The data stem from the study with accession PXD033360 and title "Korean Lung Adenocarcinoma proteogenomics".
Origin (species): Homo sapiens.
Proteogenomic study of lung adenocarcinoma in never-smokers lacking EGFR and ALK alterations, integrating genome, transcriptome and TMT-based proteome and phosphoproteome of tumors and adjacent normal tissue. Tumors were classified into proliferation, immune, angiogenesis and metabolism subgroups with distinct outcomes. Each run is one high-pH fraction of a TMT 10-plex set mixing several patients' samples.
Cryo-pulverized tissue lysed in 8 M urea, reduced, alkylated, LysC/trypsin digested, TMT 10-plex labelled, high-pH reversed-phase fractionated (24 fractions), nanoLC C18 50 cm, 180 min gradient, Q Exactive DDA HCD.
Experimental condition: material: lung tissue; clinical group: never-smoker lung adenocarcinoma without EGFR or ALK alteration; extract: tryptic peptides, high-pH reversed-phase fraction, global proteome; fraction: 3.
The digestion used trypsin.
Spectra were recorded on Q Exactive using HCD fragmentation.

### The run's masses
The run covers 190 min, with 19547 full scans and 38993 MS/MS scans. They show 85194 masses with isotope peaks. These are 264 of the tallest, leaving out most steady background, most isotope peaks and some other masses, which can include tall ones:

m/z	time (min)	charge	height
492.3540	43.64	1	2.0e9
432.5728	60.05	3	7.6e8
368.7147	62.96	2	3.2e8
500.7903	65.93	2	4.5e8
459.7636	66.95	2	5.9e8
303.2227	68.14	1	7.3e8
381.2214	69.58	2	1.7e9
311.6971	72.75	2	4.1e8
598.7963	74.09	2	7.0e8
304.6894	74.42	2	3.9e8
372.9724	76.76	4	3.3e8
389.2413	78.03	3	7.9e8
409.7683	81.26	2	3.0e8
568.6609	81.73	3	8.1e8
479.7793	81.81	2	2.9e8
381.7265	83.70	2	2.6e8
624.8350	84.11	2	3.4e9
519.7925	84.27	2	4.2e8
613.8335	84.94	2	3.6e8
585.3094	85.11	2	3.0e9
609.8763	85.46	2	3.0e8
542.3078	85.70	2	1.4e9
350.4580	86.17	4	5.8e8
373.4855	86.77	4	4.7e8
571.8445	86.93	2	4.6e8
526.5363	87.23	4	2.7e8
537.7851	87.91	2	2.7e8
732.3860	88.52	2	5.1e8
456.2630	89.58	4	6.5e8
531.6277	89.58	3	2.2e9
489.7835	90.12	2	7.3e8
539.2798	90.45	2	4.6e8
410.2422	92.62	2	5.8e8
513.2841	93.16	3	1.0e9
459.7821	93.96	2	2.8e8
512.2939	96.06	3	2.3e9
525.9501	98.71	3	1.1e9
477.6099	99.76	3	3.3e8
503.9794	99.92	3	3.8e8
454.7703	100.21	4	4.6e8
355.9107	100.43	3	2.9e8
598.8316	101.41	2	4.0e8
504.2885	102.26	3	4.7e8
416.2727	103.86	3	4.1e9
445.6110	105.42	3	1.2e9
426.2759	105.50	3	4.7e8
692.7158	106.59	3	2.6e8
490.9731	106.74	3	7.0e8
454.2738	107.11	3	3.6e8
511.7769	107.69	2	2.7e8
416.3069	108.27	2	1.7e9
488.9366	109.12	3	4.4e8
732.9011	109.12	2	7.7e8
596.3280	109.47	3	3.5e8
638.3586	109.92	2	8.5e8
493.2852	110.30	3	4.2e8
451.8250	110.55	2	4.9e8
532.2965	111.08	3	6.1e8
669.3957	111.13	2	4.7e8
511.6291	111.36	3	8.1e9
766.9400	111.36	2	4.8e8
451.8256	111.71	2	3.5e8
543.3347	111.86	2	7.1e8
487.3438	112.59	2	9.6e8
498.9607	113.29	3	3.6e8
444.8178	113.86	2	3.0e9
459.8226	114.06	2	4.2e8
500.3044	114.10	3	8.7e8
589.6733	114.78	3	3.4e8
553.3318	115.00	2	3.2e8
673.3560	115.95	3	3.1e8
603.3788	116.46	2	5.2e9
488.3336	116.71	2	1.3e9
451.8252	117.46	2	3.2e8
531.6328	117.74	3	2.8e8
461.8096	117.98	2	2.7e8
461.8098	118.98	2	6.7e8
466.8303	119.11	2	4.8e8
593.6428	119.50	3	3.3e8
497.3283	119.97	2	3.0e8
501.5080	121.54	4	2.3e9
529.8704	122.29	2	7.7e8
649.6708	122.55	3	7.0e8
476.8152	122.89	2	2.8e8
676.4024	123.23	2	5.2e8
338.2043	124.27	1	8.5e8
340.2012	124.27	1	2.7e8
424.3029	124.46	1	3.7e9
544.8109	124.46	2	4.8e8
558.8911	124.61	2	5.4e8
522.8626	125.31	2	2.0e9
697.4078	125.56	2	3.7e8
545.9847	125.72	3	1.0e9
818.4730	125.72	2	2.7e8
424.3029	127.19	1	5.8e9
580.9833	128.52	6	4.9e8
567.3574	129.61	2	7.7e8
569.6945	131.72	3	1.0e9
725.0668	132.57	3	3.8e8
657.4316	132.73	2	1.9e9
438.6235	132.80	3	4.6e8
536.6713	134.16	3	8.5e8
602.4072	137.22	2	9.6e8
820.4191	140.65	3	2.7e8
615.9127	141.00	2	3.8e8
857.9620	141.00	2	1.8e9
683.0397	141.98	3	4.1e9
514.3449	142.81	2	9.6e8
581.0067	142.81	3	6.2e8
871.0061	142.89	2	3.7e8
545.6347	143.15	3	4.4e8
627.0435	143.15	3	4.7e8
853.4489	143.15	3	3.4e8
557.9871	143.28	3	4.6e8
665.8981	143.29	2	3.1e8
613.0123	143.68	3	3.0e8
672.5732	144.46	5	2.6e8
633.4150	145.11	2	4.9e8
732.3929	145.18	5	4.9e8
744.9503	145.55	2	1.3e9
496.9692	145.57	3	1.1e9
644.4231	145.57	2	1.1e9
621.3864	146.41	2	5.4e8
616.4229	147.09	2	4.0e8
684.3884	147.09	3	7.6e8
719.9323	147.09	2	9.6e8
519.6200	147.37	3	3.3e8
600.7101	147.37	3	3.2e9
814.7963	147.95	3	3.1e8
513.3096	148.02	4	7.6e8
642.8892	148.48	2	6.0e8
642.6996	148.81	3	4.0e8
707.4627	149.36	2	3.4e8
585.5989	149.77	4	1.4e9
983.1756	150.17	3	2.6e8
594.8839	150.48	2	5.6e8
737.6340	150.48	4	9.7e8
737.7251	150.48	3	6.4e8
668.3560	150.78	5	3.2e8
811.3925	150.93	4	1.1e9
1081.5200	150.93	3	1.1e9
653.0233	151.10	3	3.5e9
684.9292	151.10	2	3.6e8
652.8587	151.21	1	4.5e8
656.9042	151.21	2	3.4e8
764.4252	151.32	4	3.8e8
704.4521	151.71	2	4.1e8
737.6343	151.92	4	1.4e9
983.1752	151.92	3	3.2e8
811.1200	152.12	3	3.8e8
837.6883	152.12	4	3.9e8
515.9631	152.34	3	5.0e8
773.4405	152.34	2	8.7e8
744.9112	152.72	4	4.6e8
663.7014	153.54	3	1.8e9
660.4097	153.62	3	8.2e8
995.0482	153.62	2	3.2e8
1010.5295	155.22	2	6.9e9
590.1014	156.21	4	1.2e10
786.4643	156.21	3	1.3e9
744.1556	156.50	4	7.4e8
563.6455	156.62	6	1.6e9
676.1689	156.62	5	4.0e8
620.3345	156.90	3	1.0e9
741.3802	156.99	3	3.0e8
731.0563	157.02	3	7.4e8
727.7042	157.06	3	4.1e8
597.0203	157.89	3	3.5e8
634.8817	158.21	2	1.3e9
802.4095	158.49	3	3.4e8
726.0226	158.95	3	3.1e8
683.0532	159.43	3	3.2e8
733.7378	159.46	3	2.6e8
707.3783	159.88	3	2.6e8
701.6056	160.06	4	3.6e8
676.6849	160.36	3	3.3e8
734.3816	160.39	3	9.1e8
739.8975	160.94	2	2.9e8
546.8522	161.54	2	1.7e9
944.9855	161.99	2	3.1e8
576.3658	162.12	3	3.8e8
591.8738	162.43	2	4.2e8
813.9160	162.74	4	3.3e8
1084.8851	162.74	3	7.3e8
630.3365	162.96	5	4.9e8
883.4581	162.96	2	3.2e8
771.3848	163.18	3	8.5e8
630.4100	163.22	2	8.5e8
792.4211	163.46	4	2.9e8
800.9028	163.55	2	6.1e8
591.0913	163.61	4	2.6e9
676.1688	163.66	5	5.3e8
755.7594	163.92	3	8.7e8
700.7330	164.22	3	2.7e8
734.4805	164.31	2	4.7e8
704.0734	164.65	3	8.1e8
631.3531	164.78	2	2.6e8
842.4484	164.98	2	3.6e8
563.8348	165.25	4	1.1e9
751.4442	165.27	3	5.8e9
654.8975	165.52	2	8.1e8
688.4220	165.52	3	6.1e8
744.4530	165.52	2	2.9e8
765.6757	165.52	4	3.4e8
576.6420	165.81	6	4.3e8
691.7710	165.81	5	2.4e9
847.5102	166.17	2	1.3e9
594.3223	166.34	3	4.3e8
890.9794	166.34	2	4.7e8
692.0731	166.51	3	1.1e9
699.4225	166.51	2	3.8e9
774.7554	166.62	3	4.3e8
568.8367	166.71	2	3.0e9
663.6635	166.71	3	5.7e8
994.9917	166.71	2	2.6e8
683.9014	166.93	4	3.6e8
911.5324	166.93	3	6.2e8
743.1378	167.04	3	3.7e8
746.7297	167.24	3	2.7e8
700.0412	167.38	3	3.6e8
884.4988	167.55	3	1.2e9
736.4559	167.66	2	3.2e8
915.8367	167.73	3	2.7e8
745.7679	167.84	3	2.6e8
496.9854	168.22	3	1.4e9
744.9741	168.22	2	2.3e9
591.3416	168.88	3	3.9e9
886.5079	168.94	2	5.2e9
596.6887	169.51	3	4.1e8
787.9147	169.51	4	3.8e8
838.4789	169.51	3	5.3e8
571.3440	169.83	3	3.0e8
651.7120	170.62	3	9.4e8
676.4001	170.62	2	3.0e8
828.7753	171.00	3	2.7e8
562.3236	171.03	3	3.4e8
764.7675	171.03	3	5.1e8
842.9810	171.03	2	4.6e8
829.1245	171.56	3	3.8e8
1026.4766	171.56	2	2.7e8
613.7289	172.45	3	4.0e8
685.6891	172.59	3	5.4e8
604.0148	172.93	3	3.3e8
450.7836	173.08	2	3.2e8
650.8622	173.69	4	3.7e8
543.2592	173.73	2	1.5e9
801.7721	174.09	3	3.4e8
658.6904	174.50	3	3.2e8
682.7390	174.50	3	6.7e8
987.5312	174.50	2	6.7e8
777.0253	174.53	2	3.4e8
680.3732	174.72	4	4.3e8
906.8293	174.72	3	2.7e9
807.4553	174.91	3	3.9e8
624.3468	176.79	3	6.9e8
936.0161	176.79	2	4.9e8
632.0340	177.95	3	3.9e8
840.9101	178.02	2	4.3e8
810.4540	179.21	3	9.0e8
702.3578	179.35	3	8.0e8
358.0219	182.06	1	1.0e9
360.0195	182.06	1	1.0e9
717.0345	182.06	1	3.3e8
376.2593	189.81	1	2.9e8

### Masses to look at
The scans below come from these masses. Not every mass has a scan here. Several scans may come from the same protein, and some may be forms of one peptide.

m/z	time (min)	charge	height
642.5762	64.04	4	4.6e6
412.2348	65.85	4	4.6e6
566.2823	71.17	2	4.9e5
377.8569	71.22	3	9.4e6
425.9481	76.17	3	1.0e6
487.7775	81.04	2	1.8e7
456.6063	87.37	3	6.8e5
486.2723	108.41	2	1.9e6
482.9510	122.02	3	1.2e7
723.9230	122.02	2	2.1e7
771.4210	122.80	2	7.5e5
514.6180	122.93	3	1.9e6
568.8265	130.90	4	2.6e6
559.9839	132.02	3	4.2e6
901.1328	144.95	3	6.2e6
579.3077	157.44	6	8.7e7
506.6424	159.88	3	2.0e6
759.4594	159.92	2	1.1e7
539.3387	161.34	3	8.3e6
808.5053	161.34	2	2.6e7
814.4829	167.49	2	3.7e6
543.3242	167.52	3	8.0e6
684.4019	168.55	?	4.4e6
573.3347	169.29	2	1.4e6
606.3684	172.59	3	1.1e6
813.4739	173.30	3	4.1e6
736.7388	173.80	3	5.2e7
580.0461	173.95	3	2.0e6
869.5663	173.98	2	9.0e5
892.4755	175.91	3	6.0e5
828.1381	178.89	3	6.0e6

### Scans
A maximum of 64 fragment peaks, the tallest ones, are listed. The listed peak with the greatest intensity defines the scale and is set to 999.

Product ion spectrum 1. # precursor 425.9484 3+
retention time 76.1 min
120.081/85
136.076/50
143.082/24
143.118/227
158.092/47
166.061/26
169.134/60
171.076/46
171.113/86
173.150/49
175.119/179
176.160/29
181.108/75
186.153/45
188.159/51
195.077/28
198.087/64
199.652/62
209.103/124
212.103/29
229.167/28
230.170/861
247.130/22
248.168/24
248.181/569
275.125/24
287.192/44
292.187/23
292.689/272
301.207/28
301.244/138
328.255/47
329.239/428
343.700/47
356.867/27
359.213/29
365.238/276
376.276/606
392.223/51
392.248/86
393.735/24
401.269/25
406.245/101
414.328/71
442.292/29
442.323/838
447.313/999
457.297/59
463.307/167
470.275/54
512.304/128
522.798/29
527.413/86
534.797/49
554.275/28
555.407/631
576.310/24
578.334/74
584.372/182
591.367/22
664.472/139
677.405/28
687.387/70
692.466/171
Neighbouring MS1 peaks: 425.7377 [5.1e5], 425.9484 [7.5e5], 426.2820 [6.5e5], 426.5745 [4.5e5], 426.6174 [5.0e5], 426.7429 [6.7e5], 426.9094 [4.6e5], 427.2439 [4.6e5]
Best match: [TMT6plex]-VLLHHAK[TMT6plex]
Assignment confidence: probable
Source protein: Patatin-like phospholipase domain-containing protein 6 (PNPLA6, Q8IY17)
Ions assigned:
int HA-CO	181.11
int HA	209.10
whole tag	230.17
int HH-CO	247.13
int HH	275.13
y_3^2+	292.69
a_1	301.24
b_1	329.24
y_1	376.28
a_2	414.33
b_2	442.32
y_2	447.31
a_3	527.41
b_3	555.41
y_3	584.37
a_4	664.47
b_4	692.47

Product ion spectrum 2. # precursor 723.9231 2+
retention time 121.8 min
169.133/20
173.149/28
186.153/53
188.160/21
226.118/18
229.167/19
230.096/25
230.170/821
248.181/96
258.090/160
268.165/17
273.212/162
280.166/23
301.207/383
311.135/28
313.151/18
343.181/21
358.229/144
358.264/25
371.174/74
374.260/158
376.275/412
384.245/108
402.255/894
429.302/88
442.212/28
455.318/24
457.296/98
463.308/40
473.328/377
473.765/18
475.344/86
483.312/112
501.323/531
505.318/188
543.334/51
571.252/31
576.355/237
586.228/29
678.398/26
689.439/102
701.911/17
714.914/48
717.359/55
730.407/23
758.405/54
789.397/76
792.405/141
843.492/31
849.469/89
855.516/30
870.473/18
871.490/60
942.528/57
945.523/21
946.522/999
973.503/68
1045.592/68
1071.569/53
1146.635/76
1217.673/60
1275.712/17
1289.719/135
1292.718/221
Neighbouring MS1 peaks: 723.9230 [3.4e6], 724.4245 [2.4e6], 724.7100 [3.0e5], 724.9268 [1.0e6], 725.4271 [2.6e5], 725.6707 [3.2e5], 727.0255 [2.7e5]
Best match: [TMT6plex]-ATVPC[Carbamidomethyl]LAEK[TMT6plex]
Assignment confidence: secure
Source protein: Interferon-induced GTP-binding protein Mx1 (MX1, P20591)
Ions assigned:
int PC[Carbamidomethyl]-CO	230.10
whole tag	230.17
int PC[Carbamidomethyl]	258.09
a_1	273.21
b_1	301.21
y_1-H2O	358.26
int PC[Carbamidomethyl]L	371.17
a_2	374.26
y_1	376.28
b_2-H2O	384.25
b_2	402.26
int PC[Carbamidomethyl]LA	442.21
a_3	473.33
y_6^2+	473.77
b_3-H2O	483.31
b_3	501.32
y_2	505.32
int PC[Carbamidomethyl]LAE	571.25
y_3	576.36
y_4	689.44
prec-H2O^2+	714.91
a_5	730.41
b_5	758.41
a_6	843.49
y_5	849.47
b_6	871.49
b_7	942.53
y_6	946.52
y_7	1045.59
b_8	1071.57
y_8	1146.64

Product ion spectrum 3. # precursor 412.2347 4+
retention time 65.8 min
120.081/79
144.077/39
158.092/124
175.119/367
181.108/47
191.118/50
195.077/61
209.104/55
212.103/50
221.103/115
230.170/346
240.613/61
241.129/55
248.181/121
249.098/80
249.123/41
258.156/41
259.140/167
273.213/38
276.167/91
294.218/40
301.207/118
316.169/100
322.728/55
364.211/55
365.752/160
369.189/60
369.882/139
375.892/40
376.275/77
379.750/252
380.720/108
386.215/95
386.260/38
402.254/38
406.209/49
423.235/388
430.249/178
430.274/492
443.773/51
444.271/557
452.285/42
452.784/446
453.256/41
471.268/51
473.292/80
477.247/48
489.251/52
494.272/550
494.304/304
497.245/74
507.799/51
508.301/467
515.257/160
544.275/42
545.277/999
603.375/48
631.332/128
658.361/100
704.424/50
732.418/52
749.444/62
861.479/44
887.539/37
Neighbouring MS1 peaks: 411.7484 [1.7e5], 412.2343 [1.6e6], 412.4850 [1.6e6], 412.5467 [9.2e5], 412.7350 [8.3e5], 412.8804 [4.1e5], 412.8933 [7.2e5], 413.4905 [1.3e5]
Best match: [TMT6plex]-K[TMT6plex]GNEQHAFTR
Assignment confidence: secure
Source protein: Protein flightless-1 homolog (FLII, Q13045)
Ions assigned:
F immonium	120.08
y_1-NH3	158.09
y_1	175.12
whole tag	230.17
y_2-H2O	258.16
y_2-NH3	259.14
y_2	276.17
b_1^2+	294.22
y_5^2+	316.17
b_2^2+	322.73
b_3^2+	379.75
y_3-NH3	406.21
y_3	423.24
b_4^2+	444.27
y_4-NH3	477.25
y_4	494.27
b_5^2+	508.30
y_5	631.33
b_4	887.54

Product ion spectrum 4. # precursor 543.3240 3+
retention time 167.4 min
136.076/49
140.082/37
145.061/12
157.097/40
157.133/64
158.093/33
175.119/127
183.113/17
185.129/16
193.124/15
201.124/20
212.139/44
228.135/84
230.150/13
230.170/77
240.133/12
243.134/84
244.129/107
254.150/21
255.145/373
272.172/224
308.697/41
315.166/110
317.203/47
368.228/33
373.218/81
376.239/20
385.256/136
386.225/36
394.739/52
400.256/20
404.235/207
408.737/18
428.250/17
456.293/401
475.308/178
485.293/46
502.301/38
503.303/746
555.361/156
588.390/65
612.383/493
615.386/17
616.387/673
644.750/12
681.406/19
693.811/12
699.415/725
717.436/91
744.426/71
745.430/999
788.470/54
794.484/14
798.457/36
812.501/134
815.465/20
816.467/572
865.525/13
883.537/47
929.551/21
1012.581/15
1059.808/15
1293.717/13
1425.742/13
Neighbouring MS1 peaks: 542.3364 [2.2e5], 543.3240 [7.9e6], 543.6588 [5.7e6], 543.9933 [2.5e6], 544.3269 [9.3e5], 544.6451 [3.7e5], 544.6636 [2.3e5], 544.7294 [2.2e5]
Best match: [TMT6plex]-SSVLEALSGVALPR
Assignment confidence: secure
Source protein: Interferon-induced GTP-binding protein Mx1 (MX1, P20591) (or a close relative)
Ions assigned:
int SG	145.06
int GV	157.10
int AL-CO	157.13
y_1-NH3	158.09
y_1	175.12
int LS-H2O	183.11
int AL	185.13
int LS	201.12
int GVA	228.14
whole tag	230.17
int LE	243.13
int SGV	244.13
y_2-NH3	255.15
y_2	272.17
int SGVA	315.17
b_1	317.20
y_3-NH3	368.23
a_2	376.24
y_3	385.26
b_2-H2O	386.23
b_2	404.24
y_4	456.29
a_3	475.31
b_3-H2O	485.29
b_3	503.30
y_5	555.36
a_4	588.39
y_6	612.38
b_4	616.39
y_7-H2O	681.41
y_7	699.42
a_5	717.44
b_5	745.43
a_6	788.47
y_8-H2O	794.48
b_6-H2O	798.46
y_8	812.50
b_6	816.47
y_9-H2O	865.53
y_9	883.54
b_7	929.55
y_10	1012.58

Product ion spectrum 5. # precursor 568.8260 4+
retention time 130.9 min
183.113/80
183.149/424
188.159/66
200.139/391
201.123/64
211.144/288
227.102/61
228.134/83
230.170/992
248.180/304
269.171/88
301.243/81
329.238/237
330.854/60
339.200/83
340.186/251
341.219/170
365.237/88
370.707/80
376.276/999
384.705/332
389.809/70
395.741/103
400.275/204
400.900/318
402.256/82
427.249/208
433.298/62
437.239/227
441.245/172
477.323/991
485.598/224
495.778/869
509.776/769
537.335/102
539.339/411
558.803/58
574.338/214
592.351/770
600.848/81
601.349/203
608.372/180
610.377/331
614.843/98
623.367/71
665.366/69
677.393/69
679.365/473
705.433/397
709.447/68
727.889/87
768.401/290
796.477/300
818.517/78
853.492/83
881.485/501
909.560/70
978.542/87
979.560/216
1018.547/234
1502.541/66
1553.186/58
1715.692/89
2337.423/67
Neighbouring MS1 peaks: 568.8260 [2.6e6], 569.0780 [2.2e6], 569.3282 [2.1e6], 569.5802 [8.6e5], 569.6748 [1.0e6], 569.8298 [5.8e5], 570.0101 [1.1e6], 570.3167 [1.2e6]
Best match: [TMT6plex]-VAHAC[Carbamidomethyl]LHPLEPLLDTK[TMT6plex]
Assignment confidence: secure
Source protein: Cyclin-T2 (CCNT2, O60583)
Ions assigned:
int PL-CO	183.15
int PL	211.14
int EP	227.10
whole tag	230.17
b_3^2+	269.17
a_1	301.24
b_1	329.24
b_7^3+	340.19
y_1	376.28
b_5^2+	384.71
b_2	400.28
int PLEP	437.24
b_6^2+	441.25
y_2	477.32
b_11^3+	485.60
b_7^2+	509.78
b_3	537.34
y_3-H2O	574.34
y_3	592.35
b_4	608.37
b_9^2+	614.84
b_10^2+	679.37
y_4	705.43
b_11^2+	727.89
b_5	768.40
y_5	818.52
a_6	853.49
b_6	881.49
b_7	1018.55

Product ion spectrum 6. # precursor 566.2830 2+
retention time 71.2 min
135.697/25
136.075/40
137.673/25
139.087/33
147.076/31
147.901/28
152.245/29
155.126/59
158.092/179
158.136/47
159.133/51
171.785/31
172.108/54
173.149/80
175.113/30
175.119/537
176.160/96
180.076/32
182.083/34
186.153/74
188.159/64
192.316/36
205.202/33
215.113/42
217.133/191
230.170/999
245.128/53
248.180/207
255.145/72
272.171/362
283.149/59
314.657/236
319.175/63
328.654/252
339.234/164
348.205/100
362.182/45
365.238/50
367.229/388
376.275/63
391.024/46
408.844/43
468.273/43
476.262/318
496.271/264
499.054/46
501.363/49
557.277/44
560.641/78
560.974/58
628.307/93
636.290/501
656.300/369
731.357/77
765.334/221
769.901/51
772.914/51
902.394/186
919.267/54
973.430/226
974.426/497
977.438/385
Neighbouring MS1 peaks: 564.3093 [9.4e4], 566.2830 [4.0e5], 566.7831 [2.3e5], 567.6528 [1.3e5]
Best match: [TMT6plex]-HEC[Carbamidomethyl]PFGR
Assignment confidence: probable
Source protein: Engulfment and cell motility protein 2 (ELMO2, Q96JJ3) (or a close relative)
Ions assigned:
y_1-NH3	158.09
y_1	175.12
y_2-NH3	215.11
whole tag	230.17
a_1	339.23
y_3-NH3	362.18
b_1	367.23
a_2	468.27
y_4	476.26
b_2	496.27
prec-H2O^2+	557.28
a_3	628.31
y_5	636.29
b_3	656.30
y_6	765.33

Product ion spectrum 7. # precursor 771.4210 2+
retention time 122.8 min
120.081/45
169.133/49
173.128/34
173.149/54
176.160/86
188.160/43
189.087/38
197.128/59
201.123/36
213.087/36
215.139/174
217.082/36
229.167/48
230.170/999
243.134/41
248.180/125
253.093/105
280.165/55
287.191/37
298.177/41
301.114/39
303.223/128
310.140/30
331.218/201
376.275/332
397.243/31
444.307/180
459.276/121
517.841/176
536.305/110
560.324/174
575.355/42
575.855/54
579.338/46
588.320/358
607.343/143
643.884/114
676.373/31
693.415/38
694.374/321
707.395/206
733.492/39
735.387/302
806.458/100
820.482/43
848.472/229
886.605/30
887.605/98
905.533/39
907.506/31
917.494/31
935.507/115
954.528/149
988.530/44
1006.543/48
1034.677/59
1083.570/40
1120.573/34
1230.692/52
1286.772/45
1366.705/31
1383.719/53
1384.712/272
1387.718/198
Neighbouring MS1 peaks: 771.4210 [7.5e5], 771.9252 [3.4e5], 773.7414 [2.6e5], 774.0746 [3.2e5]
Best match: [TMT6plex]-TQEFLSAC[Carbamidomethyl]K[TMT6plex]
Assignment confidence: secure
Source protein: Syntaxin-5 (STX5, Q13190)
Ions assigned:
F immonium	120.08
int LS-CO	173.13
int LS	201.12
whole tag	230.17
a_1	303.22
b_1	331.22
y_1	376.28
b_2	459.28
y_2	536.31
a_3	560.32
b_3	588.32
y_3	607.34
y_4	694.37
a_4	707.40
b_4	735.39
a_5	820.48
b_5	848.47
a_6	907.51
b_6-H2O	917.49
b_6	935.51
y_6	954.53
b_7-H2O	988.53
b_7	1006.54
y_7	1083.57

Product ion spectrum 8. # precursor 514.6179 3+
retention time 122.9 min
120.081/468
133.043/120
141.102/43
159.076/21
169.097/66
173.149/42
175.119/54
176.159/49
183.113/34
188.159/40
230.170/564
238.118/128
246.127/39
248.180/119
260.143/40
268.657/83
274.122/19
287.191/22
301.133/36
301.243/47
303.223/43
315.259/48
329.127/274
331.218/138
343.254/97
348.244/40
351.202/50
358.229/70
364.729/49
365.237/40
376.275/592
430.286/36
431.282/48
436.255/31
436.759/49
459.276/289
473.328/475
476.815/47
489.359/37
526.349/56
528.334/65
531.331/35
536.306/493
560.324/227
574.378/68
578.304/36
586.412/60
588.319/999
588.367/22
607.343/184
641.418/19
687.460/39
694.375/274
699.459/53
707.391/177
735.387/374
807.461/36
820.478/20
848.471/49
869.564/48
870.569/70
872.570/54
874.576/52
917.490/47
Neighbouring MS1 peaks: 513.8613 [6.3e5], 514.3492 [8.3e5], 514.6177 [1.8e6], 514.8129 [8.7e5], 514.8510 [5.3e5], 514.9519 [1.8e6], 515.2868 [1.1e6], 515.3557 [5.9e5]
The same neutral mass as scan 7, at another charge and at about the same time. Recurring here: scan 7's b_2, b_3, b_4, b_5, y_1, y_2, y_3 and y_4.
Best match: [TMT6plex]-TQEFLSAC[Carbamidomethyl]K[TMT6plex]
Assignment confidence: secure
Source protein: Syntaxin-5 (STX5, Q13190)
Ions assigned:
F immonium	120.08
C(cam) immonium	133.04
int SA	159.08
whole tag	230.17
y_2-NH3^2+	260.14
y_2^2+	268.66
a_1	303.22
b_1	331.22
y_1	376.28
a_2	431.28
b_2	459.28
y_2	536.31
a_3	560.32
b_3	588.32
y_3	607.34
y_4	694.38
a_4	707.39
b_4	735.39
y_5	807.46
a_5	820.48
b_5	848.47
b_6-H2O	917.49

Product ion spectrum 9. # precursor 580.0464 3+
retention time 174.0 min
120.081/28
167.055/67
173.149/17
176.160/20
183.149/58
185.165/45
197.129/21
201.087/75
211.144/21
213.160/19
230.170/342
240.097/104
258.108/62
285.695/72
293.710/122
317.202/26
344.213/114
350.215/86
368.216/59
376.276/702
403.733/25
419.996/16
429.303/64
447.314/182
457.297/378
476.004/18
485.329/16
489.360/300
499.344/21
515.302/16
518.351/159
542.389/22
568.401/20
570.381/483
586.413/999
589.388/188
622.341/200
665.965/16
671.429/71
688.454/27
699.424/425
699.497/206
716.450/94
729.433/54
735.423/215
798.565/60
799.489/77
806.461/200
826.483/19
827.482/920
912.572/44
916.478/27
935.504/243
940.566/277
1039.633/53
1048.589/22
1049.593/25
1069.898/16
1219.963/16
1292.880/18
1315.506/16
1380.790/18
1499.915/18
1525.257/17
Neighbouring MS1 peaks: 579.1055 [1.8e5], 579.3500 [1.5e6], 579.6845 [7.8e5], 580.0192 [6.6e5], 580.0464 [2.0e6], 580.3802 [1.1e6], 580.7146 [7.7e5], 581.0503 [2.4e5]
Best match: [TMT6plex]-NLLEQIVLPLK[TMT6plex]
Assignment confidence: secure
Source protein: Metastasis-associated in colon cancer protein 1 (MACC1, Q6ZN28)
Ions assigned:
int LP-CO	183.15
int IV-CO	185.17
int LP	211.14
int IV	213.16
whole tag	230.17
int EQ-H2O	240.10
int EQ	258.11
y_3^2+	293.71
b_1	344.21
y_1	376.28
a_2	429.30
b_2	457.30
y_2	489.36
a_3	542.39
y_3-H2O	568.40
b_3	570.38
y_3	586.41
a_4	671.43
b_4	699.42
y_4	699.50
y_5	798.57
a_5	799.49
b_5	827.48
a_6	912.57
b_6	940.57
b_7	1039.63
Apparently also in the isolation window: [TMT6plex]-SFSALAELVAAAK[TMT6plex]/3 at m/z 579.35, with y_2 447.31, y_3 518.35, y_4 589.39, b_4 622.34, y_5 688.45, b_5 735.42, b_6 806.46, b_7 935.50, b_8 1048.59

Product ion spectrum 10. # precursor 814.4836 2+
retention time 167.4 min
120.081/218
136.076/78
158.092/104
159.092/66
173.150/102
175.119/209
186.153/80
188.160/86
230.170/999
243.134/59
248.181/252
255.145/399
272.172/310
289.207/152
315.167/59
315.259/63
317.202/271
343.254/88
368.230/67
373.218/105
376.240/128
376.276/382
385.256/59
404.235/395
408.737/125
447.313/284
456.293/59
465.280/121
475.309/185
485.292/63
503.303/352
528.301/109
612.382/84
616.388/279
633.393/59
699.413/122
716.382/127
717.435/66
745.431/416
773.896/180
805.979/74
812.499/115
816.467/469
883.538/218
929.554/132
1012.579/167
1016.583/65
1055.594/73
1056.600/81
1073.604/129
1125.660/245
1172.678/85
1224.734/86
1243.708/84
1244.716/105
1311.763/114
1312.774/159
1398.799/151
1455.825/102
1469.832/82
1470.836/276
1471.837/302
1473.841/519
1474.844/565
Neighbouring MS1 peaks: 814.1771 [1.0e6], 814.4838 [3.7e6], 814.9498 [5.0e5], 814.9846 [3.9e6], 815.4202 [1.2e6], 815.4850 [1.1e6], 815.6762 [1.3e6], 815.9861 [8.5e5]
Same neutral mass as scan 4, at another charge and at about the same time. Recurring here: scan 4's y_2, y_3, y_4, y_6, y_7, y_8, y_9 and y_10.
Best match: [TMT6plex]-SSVLEALSGVALPR
Assignment confidence: secure
Source protein: Interferon-induced GTP-binding protein Mx1 (MX1, P20591) (or a close relative)
Ions assigned:
y_1-NH3	158.09
y_1	175.12
whole tag	230.17
int LE	243.13
y_2-NH3	255.15
y_2	272.17
a_1	289.21
int SGVA	315.17
b_1	317.20
y_3-NH3	368.23
a_2	376.24
y_3	385.26
b_2	404.24
y_4	456.29
a_3	475.31
b_3-H2O	485.29
b_3	503.30
y_6	612.38
b_4	616.39
y_7	699.41
a_5	717.44
b_5	745.43
y_8	812.50
b_6	816.47
y_9	883.54
b_7	929.55
y_10	1012.58
b_8	1016.58
b_9-H2O	1055.59
b_9-H2O 13C	1056.60
b_9	1073.60
y_11	1125.66
b_10	1172.68
y_12	1224.73
b_11	1243.71
b_11 13C	1244.72
y_13	1311.76
y_13 13C	1312.77

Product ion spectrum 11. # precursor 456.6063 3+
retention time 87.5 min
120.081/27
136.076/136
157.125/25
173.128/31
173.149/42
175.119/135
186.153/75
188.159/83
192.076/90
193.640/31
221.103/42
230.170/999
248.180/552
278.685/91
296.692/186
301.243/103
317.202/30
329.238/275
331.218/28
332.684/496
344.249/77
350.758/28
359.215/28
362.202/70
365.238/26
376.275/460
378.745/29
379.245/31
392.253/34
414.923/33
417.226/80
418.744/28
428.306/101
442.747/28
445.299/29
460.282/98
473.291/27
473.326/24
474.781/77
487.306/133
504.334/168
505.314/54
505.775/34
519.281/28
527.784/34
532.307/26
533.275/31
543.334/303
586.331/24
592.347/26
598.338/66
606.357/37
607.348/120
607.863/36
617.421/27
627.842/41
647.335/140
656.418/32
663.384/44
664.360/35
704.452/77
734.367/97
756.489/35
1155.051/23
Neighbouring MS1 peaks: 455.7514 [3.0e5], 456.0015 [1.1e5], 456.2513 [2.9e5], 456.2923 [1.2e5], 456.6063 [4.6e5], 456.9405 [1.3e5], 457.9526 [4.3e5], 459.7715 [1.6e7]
Best match: [TMT6plex]-RYDSLQK[TMT6plex]
Assignment confidence: secure
Source protein: Centrosomal protein of 85 kDa (CEP85, Q6P2H3)
Ions assigned:
Y immonium	136.08
b_1^2+	193.64
whole tag	230.17
b_3^2+	332.68
y_1	376.28
y_2-NH3	487.31
y_2	504.33
b_2-NH3	532.31
y_3	617.42
b_3-NH3	647.34
b_3	664.36
y_4	704.45
b_4-NH3	734.37

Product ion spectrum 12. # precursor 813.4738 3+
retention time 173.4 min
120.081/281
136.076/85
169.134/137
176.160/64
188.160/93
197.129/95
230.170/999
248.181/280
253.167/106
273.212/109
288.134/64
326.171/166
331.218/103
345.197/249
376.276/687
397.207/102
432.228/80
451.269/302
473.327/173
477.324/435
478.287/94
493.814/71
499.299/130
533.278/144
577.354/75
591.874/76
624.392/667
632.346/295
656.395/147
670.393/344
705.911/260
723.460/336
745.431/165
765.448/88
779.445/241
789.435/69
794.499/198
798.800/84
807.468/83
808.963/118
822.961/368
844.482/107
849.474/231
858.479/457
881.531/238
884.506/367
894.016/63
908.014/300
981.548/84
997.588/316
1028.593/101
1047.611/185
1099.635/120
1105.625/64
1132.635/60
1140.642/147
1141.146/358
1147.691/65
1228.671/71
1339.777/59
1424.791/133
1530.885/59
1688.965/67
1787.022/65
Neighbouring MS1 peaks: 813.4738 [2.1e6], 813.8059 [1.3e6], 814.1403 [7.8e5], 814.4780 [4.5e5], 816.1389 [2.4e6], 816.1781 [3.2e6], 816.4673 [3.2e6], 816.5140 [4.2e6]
Best match: [TMT6plex]-DSTVLRLPVEAFSAVFTK[TMT6plex]
Assignment confidence: secure
Source protein: Patatin-like phospholipase domain-containing protein 6 (PNPLA6, Q8IY17)
Ions assigned:
F immonium	120.08
int PV-CO	169.13
int PV	197.13
whole tag	230.17
int PVE	326.17
b_1	345.20
y_1	376.28
int PVEA	397.21
b_2	432.23
b_6^2+	451.27
y_2	477.32
b_7-NH3^2+	499.30
b_3	533.28
y_3	624.39
b_4	632.35
b_10^2+	670.39
b_11^2+	705.91
y_4	723.46
b_5	745.43
b_12^2+	779.45
y_5	794.50
prec-H2O^3+	807.47
b_13^2+	822.96
b_14-H2O^2+	849.47
b_14^2+	858.48
y_6	881.53
b_6-NH3	884.51
b_15^2+	908.01
b_16^2+	981.55
b_7-NH3	997.59
y_7	1028.59
y_17^2+	1047.61
y_8	1099.64
y_9	1228.67
b_10	1339.78
y_11	1424.79

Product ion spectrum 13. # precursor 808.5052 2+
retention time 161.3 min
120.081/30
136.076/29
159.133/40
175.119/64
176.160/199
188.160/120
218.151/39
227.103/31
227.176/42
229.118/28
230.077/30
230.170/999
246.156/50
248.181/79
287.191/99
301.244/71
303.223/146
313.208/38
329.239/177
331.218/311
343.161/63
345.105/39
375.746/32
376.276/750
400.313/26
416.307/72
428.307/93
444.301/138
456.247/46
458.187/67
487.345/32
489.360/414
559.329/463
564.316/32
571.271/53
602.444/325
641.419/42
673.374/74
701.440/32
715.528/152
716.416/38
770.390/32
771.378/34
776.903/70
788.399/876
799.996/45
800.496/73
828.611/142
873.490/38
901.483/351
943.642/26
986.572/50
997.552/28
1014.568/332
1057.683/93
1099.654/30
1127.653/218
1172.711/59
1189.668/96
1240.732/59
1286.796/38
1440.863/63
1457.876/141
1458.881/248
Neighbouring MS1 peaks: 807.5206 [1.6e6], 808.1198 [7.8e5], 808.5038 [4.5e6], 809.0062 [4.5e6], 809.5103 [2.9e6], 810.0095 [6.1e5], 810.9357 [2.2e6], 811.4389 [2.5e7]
Best match: [TMT6plex]-TLDNDILLIK[TMT6plex]
Assignment confidence: secure
Source protein: Trypsin-2 (PRSS2, P07478)
Ions assigned:
int IL	227.18
int LD	229.12
int DN	230.08
whole tag	230.17
a_1	303.22
b_1	331.22
int LDN	343.16
int DND	345.11
y_1	376.28
a_2	416.31
b_2	444.30
int NDIL	456.25
int LDND	458.19
y_2	489.36
b_3	559.33
y_3	602.44
b_4	673.37
y_4	715.53
b_5-H2O	770.39
b_5-NH3	771.38
b_5	788.40
prec-NH3^2+	800.00
prec-NH3^2+ 13C	800.50
y_5	828.61
a_6	873.49
b_6	901.48
y_6	943.64
a_7	986.57
b_7	1014.57
y_7	1057.68
a_8	1099.65
b_8	1127.65
y_8	1172.71
b_9	1240.73

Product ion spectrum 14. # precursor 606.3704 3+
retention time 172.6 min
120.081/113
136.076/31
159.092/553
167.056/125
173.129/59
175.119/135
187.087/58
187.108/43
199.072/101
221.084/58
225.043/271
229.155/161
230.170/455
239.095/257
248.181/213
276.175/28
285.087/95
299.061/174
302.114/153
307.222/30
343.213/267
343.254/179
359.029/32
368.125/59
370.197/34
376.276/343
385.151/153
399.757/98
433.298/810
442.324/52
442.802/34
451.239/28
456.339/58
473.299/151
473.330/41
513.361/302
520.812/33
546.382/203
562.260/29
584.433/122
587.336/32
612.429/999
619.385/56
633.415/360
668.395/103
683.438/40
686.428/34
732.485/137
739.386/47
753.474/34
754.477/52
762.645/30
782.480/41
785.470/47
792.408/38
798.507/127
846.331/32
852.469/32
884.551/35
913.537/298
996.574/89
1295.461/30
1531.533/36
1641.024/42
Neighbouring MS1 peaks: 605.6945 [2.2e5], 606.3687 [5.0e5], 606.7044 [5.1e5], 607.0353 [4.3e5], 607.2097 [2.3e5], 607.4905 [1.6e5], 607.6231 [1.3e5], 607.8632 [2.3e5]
Best match: [TMT6plex]-ILGVWDTAVSLGK[TMT6plex]
Assignment confidence: secure
Source protein: Retroviral-like aspartic protease 1 (ASPRV1, Q53RT3)
Ions assigned:
W immonium	159.09
int VS	187.11
whole tag	230.17
int WD	302.11
b_1	343.25
y_1	376.28
y_2	433.30
b_2	456.34
b_3	513.36
y_3	546.38
a_4	584.43
b_4	612.43
y_4	633.42
y_5	732.49
b_5	798.51
b_6	913.54
b_7-H2O	996.57

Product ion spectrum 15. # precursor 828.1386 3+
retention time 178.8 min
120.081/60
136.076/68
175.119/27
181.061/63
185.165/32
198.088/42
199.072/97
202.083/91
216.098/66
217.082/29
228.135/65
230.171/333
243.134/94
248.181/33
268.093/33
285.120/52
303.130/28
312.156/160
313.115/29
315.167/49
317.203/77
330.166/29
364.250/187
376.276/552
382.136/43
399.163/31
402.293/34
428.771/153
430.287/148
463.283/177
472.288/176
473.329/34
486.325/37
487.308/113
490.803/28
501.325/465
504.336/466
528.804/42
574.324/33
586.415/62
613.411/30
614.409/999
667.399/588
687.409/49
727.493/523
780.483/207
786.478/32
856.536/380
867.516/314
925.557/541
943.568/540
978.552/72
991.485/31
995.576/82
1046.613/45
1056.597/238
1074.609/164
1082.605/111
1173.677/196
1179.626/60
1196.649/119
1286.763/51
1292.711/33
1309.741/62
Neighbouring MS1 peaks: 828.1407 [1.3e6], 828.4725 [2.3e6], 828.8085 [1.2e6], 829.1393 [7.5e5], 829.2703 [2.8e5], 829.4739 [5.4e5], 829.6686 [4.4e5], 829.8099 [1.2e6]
Best match: [TMT6plex]-SLAILESMVLNSQSLYQK[TMT6plex]
Assignment confidence: secure
Source protein: Engulfment and cell motility protein 2 (ELMO2, Q96JJ3)
Ions assigned:
Y immonium	136.08
int SQ-H2O	198.09
int ES-H2O	199.07
int NS	202.08
int SQ	216.10
int ES	217.08
int LN	228.14
whole tag	230.17
int LE	243.13
int SQS-H2O	285.12
int SQS	303.13
int LES-H2O	312.16
int LNS	315.17
b_1	317.20
int LES	330.17
y_1	376.28
a_2	402.29
b_2	430.29
a_3	473.33
y_2-H2O	486.33
y_2-NH3	487.31
b_3	501.33
y_2	504.34
a_4	586.42
b_4	614.41
y_3	667.40
b_5	727.49
y_4	780.48
b_6	856.54
y_5	867.52
b_7-H2O	925.56
b_7	943.57
y_6-NH3	978.55
y_6	995.58
a_8	1046.61
b_8-H2O	1056.60
b_8	1074.61
y_7	1082.61
b_9	1173.68
y_8-NH3	1179.63
y_8	1196.65
b_10	1286.76
y_9-NH3	1292.71
y_9	1309.74

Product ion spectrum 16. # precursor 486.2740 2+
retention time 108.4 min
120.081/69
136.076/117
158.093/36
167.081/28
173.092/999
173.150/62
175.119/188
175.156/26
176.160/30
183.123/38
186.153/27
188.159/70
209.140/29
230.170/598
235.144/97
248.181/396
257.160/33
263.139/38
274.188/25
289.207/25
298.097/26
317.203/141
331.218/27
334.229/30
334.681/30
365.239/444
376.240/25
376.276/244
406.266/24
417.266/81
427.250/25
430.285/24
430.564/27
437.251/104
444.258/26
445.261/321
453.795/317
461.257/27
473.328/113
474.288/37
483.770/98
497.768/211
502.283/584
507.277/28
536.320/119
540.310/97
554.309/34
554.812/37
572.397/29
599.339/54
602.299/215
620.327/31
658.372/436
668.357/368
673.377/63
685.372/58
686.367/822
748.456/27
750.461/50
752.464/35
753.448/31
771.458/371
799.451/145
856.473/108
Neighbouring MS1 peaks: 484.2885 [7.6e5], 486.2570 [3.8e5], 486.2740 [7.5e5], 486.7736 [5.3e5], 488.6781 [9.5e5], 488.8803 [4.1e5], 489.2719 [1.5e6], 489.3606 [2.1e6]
Best match: [TMT6plex]-SQGPSLGP
Assignment confidence: probable
Source protein: Peptidyl-tRNA hydrolase (PTRH1, Q86Y79)
Ions assigned:
y_2	173.09
whole tag	230.17
a_1	289.21
b_1	317.20
a_2	417.27
b_2-H2O	427.25
b_2	445.26
a_3	474.29
b_3	502.28
b_4	599.34
a_5	658.37
b_5-H2O	668.36
b_5	686.37
a_6	771.46
b_6	799.45
b_7	856.47

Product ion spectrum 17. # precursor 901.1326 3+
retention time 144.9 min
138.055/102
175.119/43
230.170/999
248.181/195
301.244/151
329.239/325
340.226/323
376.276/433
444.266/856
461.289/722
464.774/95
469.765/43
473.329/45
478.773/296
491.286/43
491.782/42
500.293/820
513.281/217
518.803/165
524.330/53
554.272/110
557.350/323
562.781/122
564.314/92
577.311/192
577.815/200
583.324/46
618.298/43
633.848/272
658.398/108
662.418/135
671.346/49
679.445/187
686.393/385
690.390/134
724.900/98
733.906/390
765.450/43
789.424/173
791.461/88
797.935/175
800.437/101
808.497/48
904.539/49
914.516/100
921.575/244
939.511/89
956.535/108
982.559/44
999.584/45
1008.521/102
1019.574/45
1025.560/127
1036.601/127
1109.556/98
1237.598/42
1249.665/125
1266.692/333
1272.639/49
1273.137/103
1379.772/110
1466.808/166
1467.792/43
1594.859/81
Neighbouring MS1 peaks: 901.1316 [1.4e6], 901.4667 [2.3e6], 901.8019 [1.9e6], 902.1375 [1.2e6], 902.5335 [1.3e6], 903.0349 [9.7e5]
Best match: [TMT6plex]-VDLENRC[Trioxidation]QSLTEDLEFRK[TMT6plex]
Assignment confidence: probable
Source protein: Lamin-B1 (LMNB1, P20700)
Ions assigned:
whole tag	230.17
a_1	301.24
b_1	329.24
y_3^2+	340.23
y_1	376.28
b_2	444.27
y_5^2+	461.29
b_6-H2O^2+	469.77
b_6^2+	478.77
int LENR	513.28
y_6^2+	518.80
b_7^2+	554.27
b_3	557.35
y_7^2+	583.32
b_8^2+	618.30
y_8^2+	633.85
a_4	658.40
y_3-NH3	662.42
y_3	679.45
b_4	686.39
y_9^2+	690.39
y_10-H2O^2+	724.90
y_10^2+	733.91
y_11-NH3^2+	789.42
y_4-NH3	791.46
y_11^2+	797.94
b_5	800.44
y_5-NH3	904.54
y_5	921.58
b_6-NH3	939.51
b_6	956.54
y_6-NH3	1019.57
y_6	1036.60
y_8-NH3	1249.67
y_8	1266.69
y_9	1379.77
y_10	1466.81
y_11	1594.86

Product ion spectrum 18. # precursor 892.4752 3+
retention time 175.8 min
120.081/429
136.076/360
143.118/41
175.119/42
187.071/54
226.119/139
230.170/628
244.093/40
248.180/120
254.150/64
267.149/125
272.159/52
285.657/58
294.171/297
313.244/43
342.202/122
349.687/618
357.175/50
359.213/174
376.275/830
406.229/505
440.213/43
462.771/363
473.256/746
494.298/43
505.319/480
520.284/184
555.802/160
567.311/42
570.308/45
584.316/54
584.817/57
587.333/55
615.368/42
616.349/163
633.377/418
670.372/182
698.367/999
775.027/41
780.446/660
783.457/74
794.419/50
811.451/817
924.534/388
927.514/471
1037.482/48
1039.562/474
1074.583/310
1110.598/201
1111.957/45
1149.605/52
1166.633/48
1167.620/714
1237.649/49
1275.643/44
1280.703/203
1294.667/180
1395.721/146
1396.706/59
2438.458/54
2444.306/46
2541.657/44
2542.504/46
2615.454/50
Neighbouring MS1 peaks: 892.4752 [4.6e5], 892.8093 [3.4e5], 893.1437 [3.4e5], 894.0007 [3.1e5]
Best match: [TMT6plex]-ENPQLLDAGITGYFFFQEK[TMT6plex]
Assignment confidence: secure
Source protein: Protein O-glucosyltransferase 3 (POGLUT3, Q7Z4H8)
Ions assigned:
F immonium	120.08
Y immonium	136.08
int DA	187.07
int PQ	226.12
whole tag	230.17
int DAG	244.09
int GIT-H2O	254.15
int GIT	272.16
int LLD	342.20
int LDAG	357.18
b_1	359.21
y_1	376.28
b_2	473.26
y_2	505.32
int PQLLD	567.31
b_3	570.31
y_3-H2O	615.37
y_3-NH3	616.35
y_3	633.38
a_4	670.37
b_4	698.37
y_4	780.45
a_5	783.46
b_5-NH3	794.42
b_5	811.45
b_6	924.53
y_5	927.51
b_7	1039.56
y_6	1074.58
b_8	1110.60
b_9-H2O	1149.61
b_9	1167.62
y_7	1237.65
b_10	1280.70
y_8	1294.67
y_9	1395.72

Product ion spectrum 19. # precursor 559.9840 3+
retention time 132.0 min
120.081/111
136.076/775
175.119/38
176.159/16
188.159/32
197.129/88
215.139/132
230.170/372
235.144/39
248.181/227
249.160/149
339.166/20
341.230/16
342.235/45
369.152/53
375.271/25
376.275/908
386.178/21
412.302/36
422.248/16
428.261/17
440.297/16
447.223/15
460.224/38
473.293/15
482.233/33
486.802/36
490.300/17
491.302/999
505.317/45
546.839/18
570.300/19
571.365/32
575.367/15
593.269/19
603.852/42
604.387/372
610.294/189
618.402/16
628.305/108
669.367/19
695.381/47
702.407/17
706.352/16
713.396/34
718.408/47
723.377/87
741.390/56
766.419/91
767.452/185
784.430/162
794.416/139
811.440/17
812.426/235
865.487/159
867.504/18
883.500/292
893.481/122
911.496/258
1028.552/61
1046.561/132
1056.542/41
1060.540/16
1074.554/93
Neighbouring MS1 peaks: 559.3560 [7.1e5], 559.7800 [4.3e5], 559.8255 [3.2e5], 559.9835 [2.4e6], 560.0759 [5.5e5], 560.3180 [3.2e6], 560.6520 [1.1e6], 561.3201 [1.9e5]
Best match: ELNDRLAVYIDK[TMT6plex]
Assignment confidence: secure
Source protein: Lamin-B1 (LMNB1, P20700)
Ions assigned:
Y immonium	136.08
a_2	215.14
whole tag	230.17
b_3-H2O	339.17
int RLA	341.23
y_1	376.28
int NDR	386.18
int RLAV	440.30
y_2-H2O	473.29
y_2	491.30
y_3	604.39
b_5-H2O	610.29
b_5	628.31
a_6	713.40
y_10^2+	718.41
b_6-H2O	723.38
b_6	741.39
y_4	767.45
a_7	784.43
b_7-H2O	794.42
b_7	812.43
a_8	883.50
b_8-H2O	893.48
b_8	911.50
a_9	1046.56
b_9-H2O	1056.54
b_9	1074.55

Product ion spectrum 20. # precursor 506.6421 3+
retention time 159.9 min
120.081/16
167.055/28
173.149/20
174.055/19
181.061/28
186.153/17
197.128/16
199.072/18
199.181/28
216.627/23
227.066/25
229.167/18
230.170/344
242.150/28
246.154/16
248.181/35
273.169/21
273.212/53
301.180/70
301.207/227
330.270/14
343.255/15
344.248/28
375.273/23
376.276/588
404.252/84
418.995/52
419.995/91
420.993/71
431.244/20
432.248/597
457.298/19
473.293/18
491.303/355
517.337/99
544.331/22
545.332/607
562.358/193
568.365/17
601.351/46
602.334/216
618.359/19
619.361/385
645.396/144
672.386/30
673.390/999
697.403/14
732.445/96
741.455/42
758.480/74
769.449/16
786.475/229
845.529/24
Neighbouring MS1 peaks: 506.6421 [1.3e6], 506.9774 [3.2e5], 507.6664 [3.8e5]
Best match: [TMT6plex]-AMLQLLQDK[TMT6plex]
Assignment confidence: secure
Source protein: Interferon-induced GTP-binding protein Mx1 (MX1, P20591)
Ions assigned:
whole tag	230.17
int LQ	242.15
y_2^2+	246.15
a_1	273.21
y_3-H2O^2+	301.18
b_1	301.21
y_1	376.28
a_2	404.25
b_2	432.25
y_2-H2O	473.29
y_2	491.30
a_3	517.34
b_3	545.33
y_3-H2O	601.35
y_3-NH3	602.33
y_3	619.36
a_4	645.40
b_4	673.39
y_4	732.45
a_5	758.48
b_5-NH3	769.45
b_5	786.48
y_5	845.53

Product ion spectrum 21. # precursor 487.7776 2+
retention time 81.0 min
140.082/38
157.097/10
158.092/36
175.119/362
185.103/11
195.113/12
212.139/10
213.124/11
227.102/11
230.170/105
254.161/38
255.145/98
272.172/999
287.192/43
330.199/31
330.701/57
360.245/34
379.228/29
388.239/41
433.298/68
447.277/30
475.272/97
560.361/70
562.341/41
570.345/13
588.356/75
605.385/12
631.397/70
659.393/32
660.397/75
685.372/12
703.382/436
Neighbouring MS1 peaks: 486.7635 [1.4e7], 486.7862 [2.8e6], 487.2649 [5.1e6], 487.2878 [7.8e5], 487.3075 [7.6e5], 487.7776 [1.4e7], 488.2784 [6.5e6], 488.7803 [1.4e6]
Best match: [TMT6plex]-GTSLDPR
Assignment confidence: secure
Source protein: Protein flightless-1 homolog (FLII, Q13045)
Ions assigned:
y_1-NH3	158.09
y_1	175.12
whole tag	230.17
y_2-H2O	254.16
y_2-NH3	255.15
y_2	272.17
b_1	287.19
a_2	360.25
b_2	388.24
a_3	447.28
b_3	475.27
a_4	560.36
b_4-H2O	570.35
b_4	588.36
b_5-H2O	685.37
b_5	703.38

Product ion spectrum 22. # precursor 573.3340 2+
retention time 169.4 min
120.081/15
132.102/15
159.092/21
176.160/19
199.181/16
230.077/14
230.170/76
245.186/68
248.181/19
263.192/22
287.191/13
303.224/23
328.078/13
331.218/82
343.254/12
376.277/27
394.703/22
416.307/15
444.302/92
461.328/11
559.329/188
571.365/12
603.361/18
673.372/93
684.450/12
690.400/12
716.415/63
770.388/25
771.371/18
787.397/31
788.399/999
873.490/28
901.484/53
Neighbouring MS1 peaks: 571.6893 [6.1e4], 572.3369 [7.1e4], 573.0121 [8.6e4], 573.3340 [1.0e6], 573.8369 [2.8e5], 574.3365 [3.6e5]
Relative to scan 13, the neutral mass is about 470.34 Da lighter. Shared peaks include scan 13's b_1, b_2, b_3, b_4, b_5 and b_6. Shifted by that mass: scan 13's y_3 to 132.10 (y_1 here), y_4 to 245.19 (y_2 here).
Best match: [TMT6plex]-TLDNDILL
Assignment confidence: secure
Source protein: Trypsin-2 (PRSS2, P07478)
Ions assigned:
y_1	132.10
int DN	230.08
whole tag	230.17
y_2	245.19
a_1	303.22
b_1	331.22
a_2	416.31
b_2	444.30
b_3	559.33
b_4	673.37
b_5-H2O	770.39
b_5-NH3	771.37
b_5	788.40
a_6	873.49
b_6	901.48

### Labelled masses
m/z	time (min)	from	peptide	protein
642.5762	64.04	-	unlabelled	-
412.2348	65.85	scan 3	[TMT6plex]-K[TMT6plex]GNEQHAFTR	FLII
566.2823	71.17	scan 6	[TMT6plex]-HEC[Carbamidomethyl]PFGR	ELMO2 (or a close relative)
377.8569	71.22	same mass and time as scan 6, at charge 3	[TMT6plex]-HEC[Carbamidomethyl]PFGR	ELMO2 (or a close relative)
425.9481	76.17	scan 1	[TMT6plex]-VLLHHAK[TMT6plex]	PNPLA6
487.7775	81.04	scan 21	[TMT6plex]-GTSLDPR	FLII
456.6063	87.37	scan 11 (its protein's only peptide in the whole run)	[TMT6plex]-RYDSLQK[TMT6plex]	CEP85 (rests on one peptide)
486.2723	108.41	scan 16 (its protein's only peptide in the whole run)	[TMT6plex]-SQGPSLGP	PTRH1 (rests on one peptide)
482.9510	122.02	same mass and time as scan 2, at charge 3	[TMT6plex]-ATVPC[Carbamidomethyl]LAEK[TMT6plex]	MX1
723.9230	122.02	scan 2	[TMT6plex]-ATVPC[Carbamidomethyl]LAEK[TMT6plex]	MX1
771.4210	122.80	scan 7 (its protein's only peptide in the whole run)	[TMT6plex]-TQEFLSAC[Carbamidomethyl]K[TMT6plex]	STX5 (rests on one peptide)
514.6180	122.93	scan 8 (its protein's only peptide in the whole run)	[TMT6plex]-TQEFLSAC[Carbamidomethyl]K[TMT6plex]	STX5 (rests on one peptide)
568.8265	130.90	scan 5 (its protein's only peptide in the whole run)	[TMT6plex]-VAHAC[Carbamidomethyl]LHPLEPLLDTK[TMT6plex]	CCNT2 (rests on one peptide)
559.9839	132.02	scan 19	ELNDRLAVYIDK[TMT6plex]	LMNB1
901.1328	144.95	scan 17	[TMT6plex]-VDLENRC[Trioxidation]QSLTEDLEFRK[TMT6plex]	LMNB1
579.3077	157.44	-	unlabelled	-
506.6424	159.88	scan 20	[TMT6plex]-AMLQLLQDK[TMT6plex]	MX1
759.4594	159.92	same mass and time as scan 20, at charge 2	[TMT6plex]-AMLQLLQDK[TMT6plex]	MX1
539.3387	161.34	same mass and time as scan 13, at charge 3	[TMT6plex]-TLDNDILLIK[TMT6plex]	PRSS2
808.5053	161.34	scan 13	[TMT6plex]-TLDNDILLIK[TMT6plex]	PRSS2
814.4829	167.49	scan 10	[TMT6plex]-SSVLEALSGVALPR	MX1 (or a close relative)
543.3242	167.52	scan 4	[TMT6plex]-SSVLEALSGVALPR	MX1 (or a close relative)
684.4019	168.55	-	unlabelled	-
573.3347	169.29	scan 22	[TMT6plex]-TLDNDILL	PRSS2
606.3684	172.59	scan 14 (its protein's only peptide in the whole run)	[TMT6plex]-ILGVWDTAVSLGK[TMT6plex]	ASPRV1 (rests on one peptide)
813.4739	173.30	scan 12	[TMT6plex]-DSTVLRLPVEAFSAVFTK[TMT6plex]	PNPLA6
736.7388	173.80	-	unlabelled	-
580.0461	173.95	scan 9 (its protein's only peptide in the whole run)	[TMT6plex]-NLLEQIVLPLK[TMT6plex]	MACC1 (rests on one peptide)
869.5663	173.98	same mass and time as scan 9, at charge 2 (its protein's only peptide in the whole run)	[TMT6plex]-NLLEQIVLPLK[TMT6plex]	MACC1 (rests on one peptide)
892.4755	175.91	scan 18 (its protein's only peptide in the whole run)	[TMT6plex]-ENPQLLDAGITGYFFFQEK[TMT6plex]	POGLUT3 (rests on one peptide)
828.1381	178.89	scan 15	[TMT6plex]-SLAILESMVLNSQSLYQK[TMT6plex]	ELMO2

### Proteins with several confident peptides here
- Scans 1 and 12: 2 peptides of Patatin-like phospholipase domain-containing protein 6 (PNPLA6, Q8IY17). These scans cover residues 290-307 and 528-534 of its 1375 residues.
- Scans 2, 4, 10 and 20: 3 peptides of Interferon-induced GTP-binding protein Mx1 (MX1, P20591). These scans cover residues 84-97, 318-326 and 615-623 of its 662 residues. 1 of the peptides could also come from a close relative.
- Scans 3 and 21: 2 peptides of Protein flightless-1 homolog (FLII, Q13045). These scans cover residues 639-645 and 1247-1256 of its 1269 residues.
- Scans 6 and 15: 2 peptides of Engulfment and cell motility protein 2 (ELMO2, Q96JJ3). These scans cover residues 193-210 and 402-408 of its 720 residues. 1 of the peptides could also come from a close relative.
- Scans 13 and 22: 2 peptides of Trypsin-2 (PRSS2, P07478). These scans cover residues 103-112 of its 247 residues.
- Scans 17 and 19: 2 peptides of Lamin-B1 (LMNB1, P20700). These scans cover residues 38-49 and 192-209 of its 586 residues.